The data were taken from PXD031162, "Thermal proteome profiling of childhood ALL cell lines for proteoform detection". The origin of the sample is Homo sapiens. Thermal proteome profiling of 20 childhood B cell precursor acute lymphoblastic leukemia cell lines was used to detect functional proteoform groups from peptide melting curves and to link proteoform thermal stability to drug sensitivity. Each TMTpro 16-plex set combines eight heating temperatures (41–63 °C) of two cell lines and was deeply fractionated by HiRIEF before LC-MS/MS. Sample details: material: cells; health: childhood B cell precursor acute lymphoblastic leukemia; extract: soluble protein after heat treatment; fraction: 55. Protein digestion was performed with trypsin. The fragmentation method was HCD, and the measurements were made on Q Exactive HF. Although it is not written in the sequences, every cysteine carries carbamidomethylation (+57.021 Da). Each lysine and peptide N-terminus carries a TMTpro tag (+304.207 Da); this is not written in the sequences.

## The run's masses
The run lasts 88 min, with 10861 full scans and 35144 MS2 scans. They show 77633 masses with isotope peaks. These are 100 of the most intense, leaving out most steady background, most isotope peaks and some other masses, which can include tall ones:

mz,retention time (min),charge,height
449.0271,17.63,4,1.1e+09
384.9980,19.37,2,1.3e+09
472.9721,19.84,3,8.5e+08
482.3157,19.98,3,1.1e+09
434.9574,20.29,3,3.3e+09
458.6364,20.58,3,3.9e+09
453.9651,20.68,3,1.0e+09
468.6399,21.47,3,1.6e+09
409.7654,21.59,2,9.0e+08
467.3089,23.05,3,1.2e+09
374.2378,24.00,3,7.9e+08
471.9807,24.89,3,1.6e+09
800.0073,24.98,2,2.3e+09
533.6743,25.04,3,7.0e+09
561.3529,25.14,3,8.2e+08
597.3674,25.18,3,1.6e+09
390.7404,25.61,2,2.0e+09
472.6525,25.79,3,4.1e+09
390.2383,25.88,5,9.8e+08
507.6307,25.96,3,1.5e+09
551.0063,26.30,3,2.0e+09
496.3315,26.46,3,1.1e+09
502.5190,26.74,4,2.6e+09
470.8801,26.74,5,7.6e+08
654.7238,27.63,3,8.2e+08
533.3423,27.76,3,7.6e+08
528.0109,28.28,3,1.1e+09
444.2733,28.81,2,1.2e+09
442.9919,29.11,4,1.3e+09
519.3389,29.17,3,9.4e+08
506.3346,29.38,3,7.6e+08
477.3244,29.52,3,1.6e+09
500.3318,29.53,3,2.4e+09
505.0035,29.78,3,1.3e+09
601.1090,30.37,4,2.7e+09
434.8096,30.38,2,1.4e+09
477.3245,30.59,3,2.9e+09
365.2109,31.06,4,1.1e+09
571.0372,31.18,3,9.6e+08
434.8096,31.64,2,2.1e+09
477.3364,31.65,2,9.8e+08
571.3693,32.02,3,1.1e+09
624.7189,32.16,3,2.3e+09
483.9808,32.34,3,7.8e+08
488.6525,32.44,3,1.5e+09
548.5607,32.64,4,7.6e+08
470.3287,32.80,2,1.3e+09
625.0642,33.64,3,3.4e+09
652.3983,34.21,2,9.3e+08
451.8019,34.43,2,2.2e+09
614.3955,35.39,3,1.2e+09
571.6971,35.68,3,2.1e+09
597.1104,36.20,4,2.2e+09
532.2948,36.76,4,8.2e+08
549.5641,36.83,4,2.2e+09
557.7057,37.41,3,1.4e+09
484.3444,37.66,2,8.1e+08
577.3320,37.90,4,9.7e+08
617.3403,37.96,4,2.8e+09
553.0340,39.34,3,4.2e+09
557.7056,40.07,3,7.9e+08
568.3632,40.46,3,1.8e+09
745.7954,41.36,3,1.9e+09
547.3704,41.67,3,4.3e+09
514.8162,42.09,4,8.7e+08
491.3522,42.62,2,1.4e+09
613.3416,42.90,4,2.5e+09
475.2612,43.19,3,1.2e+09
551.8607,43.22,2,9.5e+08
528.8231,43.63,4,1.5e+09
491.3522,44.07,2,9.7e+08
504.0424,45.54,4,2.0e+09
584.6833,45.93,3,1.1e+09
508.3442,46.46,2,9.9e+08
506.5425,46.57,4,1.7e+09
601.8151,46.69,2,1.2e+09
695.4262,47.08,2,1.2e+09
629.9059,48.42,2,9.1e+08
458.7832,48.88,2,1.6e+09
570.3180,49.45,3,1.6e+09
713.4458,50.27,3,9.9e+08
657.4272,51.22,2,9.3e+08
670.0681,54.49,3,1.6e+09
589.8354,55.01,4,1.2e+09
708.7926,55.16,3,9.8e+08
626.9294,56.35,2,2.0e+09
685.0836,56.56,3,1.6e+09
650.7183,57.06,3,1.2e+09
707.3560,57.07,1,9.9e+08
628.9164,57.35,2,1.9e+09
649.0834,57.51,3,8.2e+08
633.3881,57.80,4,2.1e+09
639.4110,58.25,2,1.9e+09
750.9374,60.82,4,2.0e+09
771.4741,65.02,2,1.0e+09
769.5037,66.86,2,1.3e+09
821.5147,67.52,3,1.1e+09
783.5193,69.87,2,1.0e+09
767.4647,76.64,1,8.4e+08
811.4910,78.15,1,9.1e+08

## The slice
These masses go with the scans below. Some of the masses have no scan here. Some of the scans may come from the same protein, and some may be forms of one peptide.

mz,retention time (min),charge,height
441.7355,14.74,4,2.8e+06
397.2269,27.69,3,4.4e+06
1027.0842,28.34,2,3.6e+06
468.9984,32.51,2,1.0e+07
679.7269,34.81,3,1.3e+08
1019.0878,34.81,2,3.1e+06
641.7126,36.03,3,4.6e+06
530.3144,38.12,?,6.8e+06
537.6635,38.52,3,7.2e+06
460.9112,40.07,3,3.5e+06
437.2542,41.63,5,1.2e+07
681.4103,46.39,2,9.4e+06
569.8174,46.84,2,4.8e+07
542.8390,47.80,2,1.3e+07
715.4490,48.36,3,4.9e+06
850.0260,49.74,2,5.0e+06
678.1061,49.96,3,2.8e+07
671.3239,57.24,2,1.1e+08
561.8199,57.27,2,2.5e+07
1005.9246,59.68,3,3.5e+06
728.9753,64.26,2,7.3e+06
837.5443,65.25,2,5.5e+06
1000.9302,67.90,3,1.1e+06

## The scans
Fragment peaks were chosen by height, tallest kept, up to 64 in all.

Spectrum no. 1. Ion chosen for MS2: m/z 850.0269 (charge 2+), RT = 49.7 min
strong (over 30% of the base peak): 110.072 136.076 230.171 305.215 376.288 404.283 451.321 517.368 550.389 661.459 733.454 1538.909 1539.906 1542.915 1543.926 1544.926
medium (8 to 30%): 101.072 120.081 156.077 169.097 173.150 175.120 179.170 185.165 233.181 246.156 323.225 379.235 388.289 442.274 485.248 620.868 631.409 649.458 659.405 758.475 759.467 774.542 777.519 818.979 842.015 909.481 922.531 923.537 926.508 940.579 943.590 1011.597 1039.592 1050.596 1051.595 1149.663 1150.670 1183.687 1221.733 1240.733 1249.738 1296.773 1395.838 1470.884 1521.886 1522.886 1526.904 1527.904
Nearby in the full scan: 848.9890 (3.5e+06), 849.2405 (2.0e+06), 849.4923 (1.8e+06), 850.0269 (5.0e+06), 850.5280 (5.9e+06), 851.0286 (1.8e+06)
What each peak is:
ion	m/z
imm. Q	101.072
imm. Y	136.076
whole tag	305.215
a1	376.288
b1	404.283
y1	451.321
b2	517.368
y2	550.389
b3	631.409
y3	649.458
b4	759.467
y4	777.519
b5	922.531
y5	940.579
b6	1050.596
b7	1149.663
Top candidate: VINQYQVVK (99%)

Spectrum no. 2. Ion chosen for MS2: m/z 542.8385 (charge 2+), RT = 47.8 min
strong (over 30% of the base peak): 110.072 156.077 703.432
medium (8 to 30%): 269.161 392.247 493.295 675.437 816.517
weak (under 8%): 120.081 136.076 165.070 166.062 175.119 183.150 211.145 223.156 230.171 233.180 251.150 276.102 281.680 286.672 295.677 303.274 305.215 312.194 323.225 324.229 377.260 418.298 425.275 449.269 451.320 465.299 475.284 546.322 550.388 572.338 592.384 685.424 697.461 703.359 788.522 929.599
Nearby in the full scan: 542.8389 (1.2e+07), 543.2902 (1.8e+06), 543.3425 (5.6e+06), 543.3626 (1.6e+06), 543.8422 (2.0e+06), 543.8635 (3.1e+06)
What each peak is:
ion	m/z
imm. H	110.072
y1	156.077
int. PL-CO	183.150
int. PL	211.145
y2-H2O	251.150
y2	269.161
whole tag	305.215
int. TPL	312.194
int. PLL	324.229
b1	392.247
int. TPLL	425.275
a2	465.299
b2-H2O	475.284
b2	493.295
b3-H2O	572.338
y5	592.384
a4	675.437
b4-H2O	685.424
b4	703.432
a5	788.522
b5	816.517
b6	929.599
Top candidate: STPLLIH (95%)

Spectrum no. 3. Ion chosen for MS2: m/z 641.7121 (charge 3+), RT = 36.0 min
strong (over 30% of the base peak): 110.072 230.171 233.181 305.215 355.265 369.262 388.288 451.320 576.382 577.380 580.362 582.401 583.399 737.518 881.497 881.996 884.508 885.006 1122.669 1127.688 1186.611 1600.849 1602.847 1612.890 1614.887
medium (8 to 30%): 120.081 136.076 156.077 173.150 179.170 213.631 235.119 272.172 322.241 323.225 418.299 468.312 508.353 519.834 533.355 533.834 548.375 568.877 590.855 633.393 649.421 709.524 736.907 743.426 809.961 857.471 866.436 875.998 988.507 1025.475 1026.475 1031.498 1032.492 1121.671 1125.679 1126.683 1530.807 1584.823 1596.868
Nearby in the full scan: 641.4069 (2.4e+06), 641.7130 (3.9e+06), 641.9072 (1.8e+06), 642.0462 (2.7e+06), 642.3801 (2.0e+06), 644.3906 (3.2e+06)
What each peak is:
ion	m/z
imm. Y	136.076
whole tag	305.215
b1^2	369.262
y1	451.320
b3^2	468.312
b4^2	533.834
y2	580.362
b5^2	590.855
a1	709.524
b7^2	736.907
b1	737.518
y3	743.426
y4	857.471
y5	988.507
y7	1186.611
Top candidate: KPTMNYEK (99%)

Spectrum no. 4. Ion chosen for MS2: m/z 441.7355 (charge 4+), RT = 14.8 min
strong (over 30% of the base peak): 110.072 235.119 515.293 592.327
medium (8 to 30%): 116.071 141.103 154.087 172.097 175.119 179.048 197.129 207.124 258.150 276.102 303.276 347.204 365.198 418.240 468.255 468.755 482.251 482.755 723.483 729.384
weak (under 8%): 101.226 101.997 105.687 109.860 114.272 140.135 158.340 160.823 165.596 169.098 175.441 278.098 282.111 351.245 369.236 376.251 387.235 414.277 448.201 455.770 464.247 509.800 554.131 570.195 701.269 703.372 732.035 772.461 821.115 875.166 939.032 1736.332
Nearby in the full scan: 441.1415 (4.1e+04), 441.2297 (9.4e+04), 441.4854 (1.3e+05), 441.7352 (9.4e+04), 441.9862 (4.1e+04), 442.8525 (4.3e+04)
What each peak is:
ion	m/z
imm. H	110.072
int. PA-CO	141.103
int. PA	169.098
y1	175.119
int. HP-CO	207.124
int. HP	235.119
y5^2	258.150
y3	347.204
b4^2	365.198
b1	376.251
y4	418.240
b6^2	482.251
b6^2 M+1	482.755
y5	515.293
b3	592.327
y7	703.372
b4	729.384
Top candidate: ATDHPHPSTPATAR at M+1 (99%)

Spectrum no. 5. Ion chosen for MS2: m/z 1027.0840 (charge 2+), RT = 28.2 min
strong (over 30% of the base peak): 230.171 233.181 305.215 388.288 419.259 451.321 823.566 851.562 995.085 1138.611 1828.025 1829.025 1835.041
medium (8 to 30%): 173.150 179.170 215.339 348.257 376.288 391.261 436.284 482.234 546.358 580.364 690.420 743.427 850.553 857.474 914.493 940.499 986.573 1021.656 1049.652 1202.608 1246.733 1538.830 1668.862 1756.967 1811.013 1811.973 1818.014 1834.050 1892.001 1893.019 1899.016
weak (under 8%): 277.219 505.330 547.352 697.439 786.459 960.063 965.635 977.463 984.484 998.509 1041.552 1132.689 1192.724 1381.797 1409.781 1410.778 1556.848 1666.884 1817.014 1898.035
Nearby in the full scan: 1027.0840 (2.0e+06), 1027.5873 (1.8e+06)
Against scan 3, this peptide measures about 130.04 Da heavier. Recurring here: scan 3's y1, y2, y3 and y4.
What each peak is:
ion	m/z
whole tag	305.215
a1	391.261
b1	419.259
y1	451.321
y2	580.364
y3	743.427
a2	823.566
b2	851.562
y4	857.474
prec-CH4SO^2	995.085
y6-CH4SO	1041.552
y7-CH4SO	1138.611
y7	1202.608
Top candidate: NKPTM(+15.99)NYEK (99%)

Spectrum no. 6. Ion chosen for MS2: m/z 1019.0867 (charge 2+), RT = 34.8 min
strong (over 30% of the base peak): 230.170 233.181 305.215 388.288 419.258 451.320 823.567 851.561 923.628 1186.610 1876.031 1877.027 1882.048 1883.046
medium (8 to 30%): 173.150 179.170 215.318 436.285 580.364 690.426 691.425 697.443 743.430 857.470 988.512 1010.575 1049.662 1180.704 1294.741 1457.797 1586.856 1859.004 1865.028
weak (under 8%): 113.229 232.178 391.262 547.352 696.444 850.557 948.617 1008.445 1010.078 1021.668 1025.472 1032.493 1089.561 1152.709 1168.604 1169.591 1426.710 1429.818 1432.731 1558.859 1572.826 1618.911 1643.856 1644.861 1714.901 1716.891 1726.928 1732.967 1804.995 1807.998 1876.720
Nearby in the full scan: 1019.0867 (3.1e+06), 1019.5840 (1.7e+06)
Against scan 5, the neutral mass is about 15.99 Da lighter. Recurring here: that scan's b1, b2, y1, y2, y3 and y4. Shifted by that mass: scan 5's y7 to 1186.610.
What each peak is:
ion	m/z
whole tag	305.215
a1	391.262
b1	419.258
y1	451.320
y2	580.364
y3	743.430
a2	823.567
b2	851.561
y4	857.470
b3	948.617
y5	988.512
prec-H2O^2	1010.078
prec-NH3^2	1010.575
a4	1021.668
b4	1049.662
y6	1089.561
a5	1152.709
y7-H2O	1168.604
y7-NH3	1169.591
b5	1180.704
y7	1186.610
b6	1294.741
a7	1429.818
b7	1457.797
a8	1558.859
b8	1586.856
y8	1618.911
Top candidate: NKPTMNYEK (99%)

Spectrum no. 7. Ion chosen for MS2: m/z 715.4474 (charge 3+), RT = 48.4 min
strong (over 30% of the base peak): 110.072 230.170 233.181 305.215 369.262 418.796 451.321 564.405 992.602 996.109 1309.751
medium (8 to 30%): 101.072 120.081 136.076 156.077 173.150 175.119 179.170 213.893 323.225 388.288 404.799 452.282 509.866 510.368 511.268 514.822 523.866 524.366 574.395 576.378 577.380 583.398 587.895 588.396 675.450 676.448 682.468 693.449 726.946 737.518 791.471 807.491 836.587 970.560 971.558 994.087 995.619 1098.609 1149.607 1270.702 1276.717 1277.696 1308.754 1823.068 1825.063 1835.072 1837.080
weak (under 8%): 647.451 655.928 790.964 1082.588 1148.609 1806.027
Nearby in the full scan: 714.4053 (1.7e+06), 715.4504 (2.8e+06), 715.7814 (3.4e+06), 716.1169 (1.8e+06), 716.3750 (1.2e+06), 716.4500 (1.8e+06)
What each peak is:
ion	m/z
imm. Q	101.072
imm. Y	136.076
whole tag	305.215
b1^2	369.262
b2^2	418.796
y1	451.321
b4^2	523.866
b4^2 M+1	524.366
y2	564.405
b5^2	587.895
b5^2 M+1	588.396
y3	693.449
b1	737.518
b8^2	790.964
y4	807.491
b2	836.587
y5	970.560
y6	1098.609
y8	1308.754
Top candidate: KVPLQYNELK (99%)

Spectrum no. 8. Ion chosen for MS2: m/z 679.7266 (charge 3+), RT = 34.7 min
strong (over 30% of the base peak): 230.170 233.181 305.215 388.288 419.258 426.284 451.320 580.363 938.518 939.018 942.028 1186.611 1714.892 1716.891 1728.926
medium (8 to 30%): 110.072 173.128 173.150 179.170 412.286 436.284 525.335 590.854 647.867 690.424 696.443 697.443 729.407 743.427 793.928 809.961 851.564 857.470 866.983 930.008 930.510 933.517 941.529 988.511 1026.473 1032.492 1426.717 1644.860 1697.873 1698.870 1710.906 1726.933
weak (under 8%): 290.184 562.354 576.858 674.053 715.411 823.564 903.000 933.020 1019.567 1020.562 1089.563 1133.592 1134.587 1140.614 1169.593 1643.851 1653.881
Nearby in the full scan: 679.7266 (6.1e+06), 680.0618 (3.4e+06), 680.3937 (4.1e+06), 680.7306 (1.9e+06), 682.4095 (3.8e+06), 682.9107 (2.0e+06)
The same neutral mass as scan 6, at another charge and at about the same time. Recurring here: that scan's b2, y1, y2, y3, y4, y5, y6 and y7.
What each peak is:
ion	m/z
whole tag	305.215
b1	419.258
b2^2	426.284
y1	451.320
b4^2	525.335
y2-H2O	562.354
y2	580.363
b5^2	590.854
prec-NH3^3	674.053
b7^2	729.407
y3	743.427
b8^2	793.928
y8^2	809.961
a2	823.564
b2	851.564
y4	857.470
y5	988.511
y6	1089.563
y7-NH3	1169.593
y7	1186.611
Top candidate: NKPTMNYEK (99%)

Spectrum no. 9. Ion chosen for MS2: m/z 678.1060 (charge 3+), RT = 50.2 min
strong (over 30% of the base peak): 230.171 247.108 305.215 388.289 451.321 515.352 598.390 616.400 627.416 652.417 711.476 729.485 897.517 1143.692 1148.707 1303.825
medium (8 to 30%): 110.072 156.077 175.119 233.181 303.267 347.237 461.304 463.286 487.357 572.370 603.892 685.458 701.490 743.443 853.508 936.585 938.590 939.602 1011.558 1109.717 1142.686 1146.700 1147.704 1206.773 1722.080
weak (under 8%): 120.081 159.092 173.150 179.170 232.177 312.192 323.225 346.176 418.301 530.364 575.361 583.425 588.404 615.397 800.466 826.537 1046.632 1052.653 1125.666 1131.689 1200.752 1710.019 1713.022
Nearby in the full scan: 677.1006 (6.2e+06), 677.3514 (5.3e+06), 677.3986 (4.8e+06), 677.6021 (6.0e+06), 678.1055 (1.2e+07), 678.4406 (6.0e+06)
What each peak is:
ion	m/z
whole tag	305.215
int. TLP	312.192
y1	451.321
a2	487.357
b2	515.352
int. PK	530.364
a3	588.404
b3-H2O	598.390
y5^2	603.892
b3	616.400
int. PPK	627.416
y6^2	652.417
a4	701.490
b4-H2O	711.476
b4	729.485
b5	826.537
int. PPKPE	853.508
y4	1109.717
y5	1206.773
y6	1303.825
Top candidate: PLTLPPKPEK (99%)

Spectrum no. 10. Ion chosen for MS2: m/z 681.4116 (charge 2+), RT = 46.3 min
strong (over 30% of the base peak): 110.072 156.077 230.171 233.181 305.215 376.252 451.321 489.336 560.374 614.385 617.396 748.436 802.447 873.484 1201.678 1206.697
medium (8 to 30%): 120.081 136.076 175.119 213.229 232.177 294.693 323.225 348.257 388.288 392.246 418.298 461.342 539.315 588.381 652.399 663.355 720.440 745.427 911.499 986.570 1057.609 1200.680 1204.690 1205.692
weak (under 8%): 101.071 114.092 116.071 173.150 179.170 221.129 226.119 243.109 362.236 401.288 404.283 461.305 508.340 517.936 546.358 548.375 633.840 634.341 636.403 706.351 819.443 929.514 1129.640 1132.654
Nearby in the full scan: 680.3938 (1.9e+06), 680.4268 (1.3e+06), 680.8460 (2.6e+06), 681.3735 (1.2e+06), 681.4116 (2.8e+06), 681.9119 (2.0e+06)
What each peak is:
ion	m/z
imm. Y	136.076
whole tag	305.215
a1	348.257
b1	376.252
y1	451.321
a2	461.342
b2	489.336
b3	560.374
y2	614.385
b4	617.396
a5	720.440
y3	745.427
b5	748.436
y4	802.447
y5	873.484
b6	911.499
y6	986.570
Top candidate: AIAGMYK (99%)

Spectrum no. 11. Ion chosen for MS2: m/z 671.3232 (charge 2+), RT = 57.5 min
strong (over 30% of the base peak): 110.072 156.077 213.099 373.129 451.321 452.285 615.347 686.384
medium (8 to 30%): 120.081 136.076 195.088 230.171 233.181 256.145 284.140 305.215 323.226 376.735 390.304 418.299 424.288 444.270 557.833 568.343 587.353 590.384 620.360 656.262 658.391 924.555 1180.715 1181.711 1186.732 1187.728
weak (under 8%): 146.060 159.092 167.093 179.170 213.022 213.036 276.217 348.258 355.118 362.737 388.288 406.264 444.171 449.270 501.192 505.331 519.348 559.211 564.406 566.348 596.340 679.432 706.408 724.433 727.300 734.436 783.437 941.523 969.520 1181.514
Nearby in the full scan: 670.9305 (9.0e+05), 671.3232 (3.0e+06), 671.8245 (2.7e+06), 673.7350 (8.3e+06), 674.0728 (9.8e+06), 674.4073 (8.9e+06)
What each peak is:
ion	m/z
imm. H	110.072
imm. F	120.081
imm. Y	136.076
y1	156.077
imm. W	159.092
y2-H2O	195.088
y2	213.099
int. PW-CO	256.145
int. PW	284.140
whole tag	305.215
y3-H2O	355.118
y3	373.129
a1	424.288
int. PWC	444.171
b1	452.285
int. PWCG	501.192
y4	559.211
a2	587.353
b2	615.347
y5	656.262
a3	658.391
b3	686.384
y6	727.300
b4	783.437
a5	941.523
b5	969.520
Top candidate: FYAPWCGH (99%)

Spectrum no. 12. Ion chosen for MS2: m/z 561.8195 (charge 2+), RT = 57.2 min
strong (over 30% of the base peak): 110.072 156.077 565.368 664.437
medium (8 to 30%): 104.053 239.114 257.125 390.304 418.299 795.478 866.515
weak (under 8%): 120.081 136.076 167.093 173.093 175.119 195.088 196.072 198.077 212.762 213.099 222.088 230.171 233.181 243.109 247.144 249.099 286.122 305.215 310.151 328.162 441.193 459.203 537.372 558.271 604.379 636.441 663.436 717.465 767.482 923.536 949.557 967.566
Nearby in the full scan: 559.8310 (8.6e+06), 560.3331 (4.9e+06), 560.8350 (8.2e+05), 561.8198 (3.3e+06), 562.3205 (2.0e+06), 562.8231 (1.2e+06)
What each peak is:
ion	m/z
imm. M	104.053
imm. H	110.072
imm. F	120.081
y1	156.077
int. AT	173.093
y2-H2O	239.114
int. FV	247.144
y2	257.125
whole tag	305.215
y3-H2O	310.151
y3	328.162
a1	390.304
b1	418.299
y4-H2O	441.193
y4	459.203
a2	537.372
y5	558.271
b2	565.368
a3	636.441
b3	664.437
a4	767.482
b4	795.478
b5	866.515
b6-H2O	949.557
b6	967.566
Top candidate: IFVMATH (99%)

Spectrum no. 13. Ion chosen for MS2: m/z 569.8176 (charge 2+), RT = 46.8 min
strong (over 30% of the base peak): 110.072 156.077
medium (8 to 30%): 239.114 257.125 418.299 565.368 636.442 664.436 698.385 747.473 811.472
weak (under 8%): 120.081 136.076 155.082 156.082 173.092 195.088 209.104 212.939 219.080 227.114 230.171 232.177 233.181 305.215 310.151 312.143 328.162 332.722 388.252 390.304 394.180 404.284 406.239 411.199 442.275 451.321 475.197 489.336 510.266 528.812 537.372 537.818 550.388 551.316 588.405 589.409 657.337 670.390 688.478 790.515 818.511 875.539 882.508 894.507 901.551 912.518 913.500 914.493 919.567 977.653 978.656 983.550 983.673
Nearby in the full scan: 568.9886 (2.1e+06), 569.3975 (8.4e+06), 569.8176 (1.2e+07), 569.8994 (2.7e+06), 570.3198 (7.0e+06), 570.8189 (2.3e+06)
Relative to scan 12, this peptide measures about 16.00 Da heavier. Shared peaks include that scan's b1, b2, b3, y1, y2 and y3. Shifted by that mass: scan 12's b4 to 811.472, b5 to 882.508, b6 to 983.550, y4 to 475.197.
What each peak is:
ion	m/z
imm. H	110.072
imm. F	120.081
int. AT-H2O	155.082
y1	156.077
int. AT	173.092
int. M(+15.99)A	219.080
y2-H2O	239.114
y2	257.125
whole tag	305.215
y3-H2O	310.151
y3	328.162
a1	390.304
int. FVM(+15.99)	394.180
y4-CH4SO	411.199
b1	418.299
y4	475.197
y5-CH4SO	510.266
a2	537.372
prec-CH4SO^2	537.818
b2	565.368
a3	636.442
y6-CH4SO	657.337
b3	664.436
b4-CH4SO	747.473
b4	811.472
b5-CH4SO	818.511
b5	882.508
b6	983.550
Top candidate: IFVM(+15.99)ATH (99%)

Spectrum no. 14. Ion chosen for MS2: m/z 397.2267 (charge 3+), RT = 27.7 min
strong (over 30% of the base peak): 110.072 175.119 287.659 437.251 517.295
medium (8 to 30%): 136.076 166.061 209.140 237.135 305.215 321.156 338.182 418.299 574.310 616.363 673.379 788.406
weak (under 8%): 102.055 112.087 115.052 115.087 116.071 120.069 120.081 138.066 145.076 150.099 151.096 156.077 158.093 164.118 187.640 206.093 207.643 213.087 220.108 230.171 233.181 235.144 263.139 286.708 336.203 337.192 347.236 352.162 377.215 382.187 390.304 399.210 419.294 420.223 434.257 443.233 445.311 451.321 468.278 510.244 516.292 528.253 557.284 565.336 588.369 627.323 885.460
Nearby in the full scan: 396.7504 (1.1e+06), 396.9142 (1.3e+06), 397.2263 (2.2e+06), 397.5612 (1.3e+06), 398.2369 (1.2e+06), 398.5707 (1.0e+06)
What each peak is:
ion	m/z
imm. H	110.072
imm. R-NH3	112.087
imm. Y	136.076
y1-NH3	158.093
y1	175.119
int. VH-CO	209.140
int. VY-CO	235.144
int. VH	237.135
int. VY	263.139
y4^2	287.659
whole tag	305.215
y2-NH3	321.156
int. VHV	336.203
y5^2	337.192
y2	338.182
int. DVH	352.162
b4^2	377.215
y3-NH3	420.223
y3	437.251
b2	517.295
y4-NH3	557.284
y4	574.310
a3	588.369
b3	616.363
y5	673.379
y6	788.406
Top candidate: PDVHVYR (99%)

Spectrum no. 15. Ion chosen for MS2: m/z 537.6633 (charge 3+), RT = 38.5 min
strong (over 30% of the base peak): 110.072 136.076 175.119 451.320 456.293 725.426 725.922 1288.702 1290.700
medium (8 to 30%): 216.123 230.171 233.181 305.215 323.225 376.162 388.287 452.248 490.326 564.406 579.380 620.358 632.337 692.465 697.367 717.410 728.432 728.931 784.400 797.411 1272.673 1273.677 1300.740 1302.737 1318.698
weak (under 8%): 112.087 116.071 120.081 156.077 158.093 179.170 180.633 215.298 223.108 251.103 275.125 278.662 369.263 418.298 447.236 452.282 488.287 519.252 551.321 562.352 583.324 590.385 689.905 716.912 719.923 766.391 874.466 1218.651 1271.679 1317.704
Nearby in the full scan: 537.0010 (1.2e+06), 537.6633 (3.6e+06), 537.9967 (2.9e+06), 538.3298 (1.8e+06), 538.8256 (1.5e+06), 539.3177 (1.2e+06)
What each peak is:
ion	m/z
imm. R-NH3	112.087
y1-NH3	158.093
y1	175.119
whole tag	305.215
b1^2	369.263
b3^2	490.326
y4	519.252
b5^2	590.385
y5	632.337
y7	874.466
Top candidate: KLELSE(+14.02)NR (40%) / none of these (60%)

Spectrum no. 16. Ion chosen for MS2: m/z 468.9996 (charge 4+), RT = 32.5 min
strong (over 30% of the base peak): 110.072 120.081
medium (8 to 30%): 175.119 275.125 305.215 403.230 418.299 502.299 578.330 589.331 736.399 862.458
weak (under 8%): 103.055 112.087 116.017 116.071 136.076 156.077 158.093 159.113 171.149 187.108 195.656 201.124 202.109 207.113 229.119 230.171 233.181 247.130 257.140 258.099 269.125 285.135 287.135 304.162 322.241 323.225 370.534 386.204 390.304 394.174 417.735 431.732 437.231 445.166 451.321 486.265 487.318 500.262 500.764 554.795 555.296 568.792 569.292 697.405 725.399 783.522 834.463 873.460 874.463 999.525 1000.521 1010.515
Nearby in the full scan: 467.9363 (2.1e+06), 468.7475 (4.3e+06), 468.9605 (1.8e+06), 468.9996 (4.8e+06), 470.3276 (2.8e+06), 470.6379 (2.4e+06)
What each peak is:
ion	m/z
imm. H	110.072
imm. R-NH3	112.087
imm. F	120.081
y1-NH3	158.093
int. SV-CO	159.113
y1	175.119
int. SV	187.108
int. VE-CO	201.124
int. VE	229.119
int. HH-CO	247.130
int. FH-CO	257.140
int. HH	275.125
int. FH	285.135
y2-NH3	287.135
y2	304.162
whole tag	305.215
y3-NH3	386.204
a1	390.304
y3	403.230
b1	418.299
b4^2	431.732
y7^2	437.231
int. CFH	445.166
b5^2	500.262
b5^2 M+1	500.764
y4	502.299
b6^2	568.792
b6^2 M+1	569.292
b2	578.330
y5	589.331
a3	697.405
b3	725.399
y6	736.399
a4	834.463
b4	862.458
y7	873.460
y7 M+1	874.463
b5	999.525
b5 M+1	1000.521
y8	1010.515
Top candidate: ICFHHHFSVVER at M+1 (99%)

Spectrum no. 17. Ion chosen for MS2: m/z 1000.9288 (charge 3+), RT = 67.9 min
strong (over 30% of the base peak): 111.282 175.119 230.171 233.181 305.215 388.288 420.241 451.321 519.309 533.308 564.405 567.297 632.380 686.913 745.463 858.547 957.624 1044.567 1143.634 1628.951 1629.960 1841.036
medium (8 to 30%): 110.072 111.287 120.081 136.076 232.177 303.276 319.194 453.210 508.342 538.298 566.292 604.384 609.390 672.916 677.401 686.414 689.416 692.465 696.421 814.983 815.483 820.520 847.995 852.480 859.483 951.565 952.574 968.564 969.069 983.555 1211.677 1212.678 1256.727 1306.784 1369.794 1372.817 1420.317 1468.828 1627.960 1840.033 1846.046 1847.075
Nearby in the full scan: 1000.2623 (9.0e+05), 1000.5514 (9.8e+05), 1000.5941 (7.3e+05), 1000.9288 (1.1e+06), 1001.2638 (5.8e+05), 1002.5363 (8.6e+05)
What each peak is:
ion	m/z
imm. Y	136.076
whole tag	305.215
b1	420.241
y1	451.321
b2	519.309
y2	564.405
b7-H2O^2	677.401
b7^2	686.414
b7^2 M+1	686.913
b4	689.416
y3	692.465
y4	820.520
b5	852.480
y5	951.565
y5 M+1	952.574
y12	1627.960
y12 M+1	1628.951
y12 M+2	1629.960
Top candidate: DVLGYSKPPGALQLMQQLK at M+2 (85%) / DVLGYSKPPGALQ(+0.98)LMQQLK at M+1 (10%)
Either deamidation, or the instrument picked a heavier isotope.

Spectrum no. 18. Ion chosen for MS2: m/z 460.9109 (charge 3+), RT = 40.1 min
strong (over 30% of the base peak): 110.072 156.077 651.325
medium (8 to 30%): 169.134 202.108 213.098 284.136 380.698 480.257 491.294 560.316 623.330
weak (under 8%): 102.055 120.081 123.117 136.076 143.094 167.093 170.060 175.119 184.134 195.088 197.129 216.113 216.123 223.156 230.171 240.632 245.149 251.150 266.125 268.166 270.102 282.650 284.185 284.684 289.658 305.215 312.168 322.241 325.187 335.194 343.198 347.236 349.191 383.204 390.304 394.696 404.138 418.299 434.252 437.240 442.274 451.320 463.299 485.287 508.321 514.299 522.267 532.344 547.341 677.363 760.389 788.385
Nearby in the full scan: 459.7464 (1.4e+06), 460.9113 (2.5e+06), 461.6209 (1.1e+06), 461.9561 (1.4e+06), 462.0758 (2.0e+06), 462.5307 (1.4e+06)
What each peak is:
ion	m/z
imm. H	110.072
y1	156.077
int. PV-CO	169.134
y2-H2O	195.088
int. PV	197.129
y2	213.098
int. HI-CO	223.156
y5^2	240.632
int. HI	251.150
y3-H2O	266.125
int. PVA	268.166
y3	284.136
whole tag	305.215
int. PVAG	325.187
y4	383.204
b3^2	394.696
a1	463.299
y5	480.257
b1	491.294
a2	623.330
b2	651.325
a3	760.389
b3	788.385
Top candidate: WCHIPVAGH (99%)

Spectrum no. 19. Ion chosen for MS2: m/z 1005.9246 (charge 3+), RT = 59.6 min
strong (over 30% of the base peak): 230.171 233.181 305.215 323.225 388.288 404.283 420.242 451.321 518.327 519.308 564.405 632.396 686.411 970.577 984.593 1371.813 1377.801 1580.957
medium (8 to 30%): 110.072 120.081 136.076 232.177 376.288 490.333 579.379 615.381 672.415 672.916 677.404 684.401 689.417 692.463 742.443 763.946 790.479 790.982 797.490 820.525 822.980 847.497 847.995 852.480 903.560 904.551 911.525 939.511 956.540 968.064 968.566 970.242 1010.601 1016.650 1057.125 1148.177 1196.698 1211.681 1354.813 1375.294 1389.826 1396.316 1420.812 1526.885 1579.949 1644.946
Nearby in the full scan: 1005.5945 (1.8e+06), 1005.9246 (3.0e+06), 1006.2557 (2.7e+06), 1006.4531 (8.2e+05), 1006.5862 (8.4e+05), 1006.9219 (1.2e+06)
What each peak is:
ion	m/z
imm. Y	136.076
whole tag	305.215
b1	420.242
y1	451.321
b2	519.308
y2	564.405
b3	632.396
b7-H2O^2	677.404
b7^2	686.411
b4	689.417
y3	692.463
y4	820.525
b11^2	847.497
b11^2 M+1	847.995
b5	852.480
y5-CH4SO	903.560
b6	939.511
b13^2	968.064
b13^2 M+1	968.566
y6-CH4SO	1016.650
b7	1371.813
y12-CH4SO	1579.949
y12-CH4SO M+1	1580.957
Top candidate: DVLGYSKPPGALQLM(+15.99)QQLK at M+1 (95%)

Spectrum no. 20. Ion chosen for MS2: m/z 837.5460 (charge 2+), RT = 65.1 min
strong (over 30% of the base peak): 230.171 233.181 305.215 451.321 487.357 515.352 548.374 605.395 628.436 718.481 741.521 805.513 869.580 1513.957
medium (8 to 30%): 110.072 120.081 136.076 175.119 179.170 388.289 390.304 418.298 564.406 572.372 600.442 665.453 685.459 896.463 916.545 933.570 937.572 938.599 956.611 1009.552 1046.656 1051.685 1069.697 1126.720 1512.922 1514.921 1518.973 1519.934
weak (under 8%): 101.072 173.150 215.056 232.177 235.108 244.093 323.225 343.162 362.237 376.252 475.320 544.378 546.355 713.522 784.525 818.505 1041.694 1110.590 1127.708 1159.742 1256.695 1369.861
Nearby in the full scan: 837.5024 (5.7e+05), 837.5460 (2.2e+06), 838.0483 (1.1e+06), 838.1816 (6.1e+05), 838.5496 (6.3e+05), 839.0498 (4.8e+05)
What each peak is:
ion	m/z
imm. Q	101.072
whole tag	305.215
y1	451.321
a2	487.357
b2	515.352
y2	548.374
a3	600.442
y3	605.395
b3	628.436
a4	713.522
y4	718.481
b4	741.521
y5	805.513
b5	869.580
y6-NH3	916.545
y6	933.570
b6-H2O	938.599
b6	956.611
a7	1041.694
y7	1046.656
b7-H2O	1051.685
b7	1069.697
b8	1126.720
y8	1159.742
Top candidate: PLILQSLGPK (99%)

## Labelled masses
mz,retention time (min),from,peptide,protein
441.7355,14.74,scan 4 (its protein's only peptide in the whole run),ATDHPHPSTPATAR at M+1,CIT (rests on one peptide)
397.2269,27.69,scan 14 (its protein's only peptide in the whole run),PDVHVYR,NECAP2 (rests on one peptide)
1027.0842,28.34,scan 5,NKPTM(+15.99)NYEK,GABPA
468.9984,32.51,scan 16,ICFHHHFSVVER at M+1,AP3D1
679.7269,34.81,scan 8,NKPTMNYEK,GABPA
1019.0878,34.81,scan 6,NKPTMNYEK,GABPA
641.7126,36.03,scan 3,KPTMNYEK,GABPA
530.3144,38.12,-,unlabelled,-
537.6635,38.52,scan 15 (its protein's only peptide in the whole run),KLELSE(+14.02)NR (only a guess),"ANP32B, if the peptide is right (rests on one peptide)"
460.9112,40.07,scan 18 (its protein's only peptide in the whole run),WCHIPVAGH,DPH7 (rests on one peptide)
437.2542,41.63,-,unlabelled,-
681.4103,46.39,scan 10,AIAGMYK,PRRC1
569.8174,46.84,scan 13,IFVM(+15.99)ATH,PRPSAP2
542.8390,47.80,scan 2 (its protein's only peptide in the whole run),STPLLIH,PTPRC (rests on one peptide)
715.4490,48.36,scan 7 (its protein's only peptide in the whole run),KVPLQYNELK,a variant or close relative of CIT (rests on one peptide)
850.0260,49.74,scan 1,VINQYQVVK,USP10
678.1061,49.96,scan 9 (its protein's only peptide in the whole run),PLTLPPKPEK,TNKS1BP1 (rests on one peptide)
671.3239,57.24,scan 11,FYAPWCGH,P4HB (or a close relative)
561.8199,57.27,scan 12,IFVMATH,PRPSAP2
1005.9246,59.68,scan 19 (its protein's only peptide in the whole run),DVLGYSKPPGALQLM(+15.99)QQLK at M+1,D2HGDH (rests on one peptide)
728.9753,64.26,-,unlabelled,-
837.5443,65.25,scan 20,PLILQSLGPK,CD2AP
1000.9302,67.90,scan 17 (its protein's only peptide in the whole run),DVLGYSKPPGALQLMQQLK at M+2,D2HGDH (rests on one peptide)

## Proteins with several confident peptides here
- Scans 3, 5, 6 and 8: 2 peptides of GA-binding protein alpha chain (GABPA, Q06546). These scans cover residues 365-373 of its 454 residues.
- Scans 4 and 7: 2 peptides of Citron Rho-interacting kinase (CIT, O14578) or of its close relatives.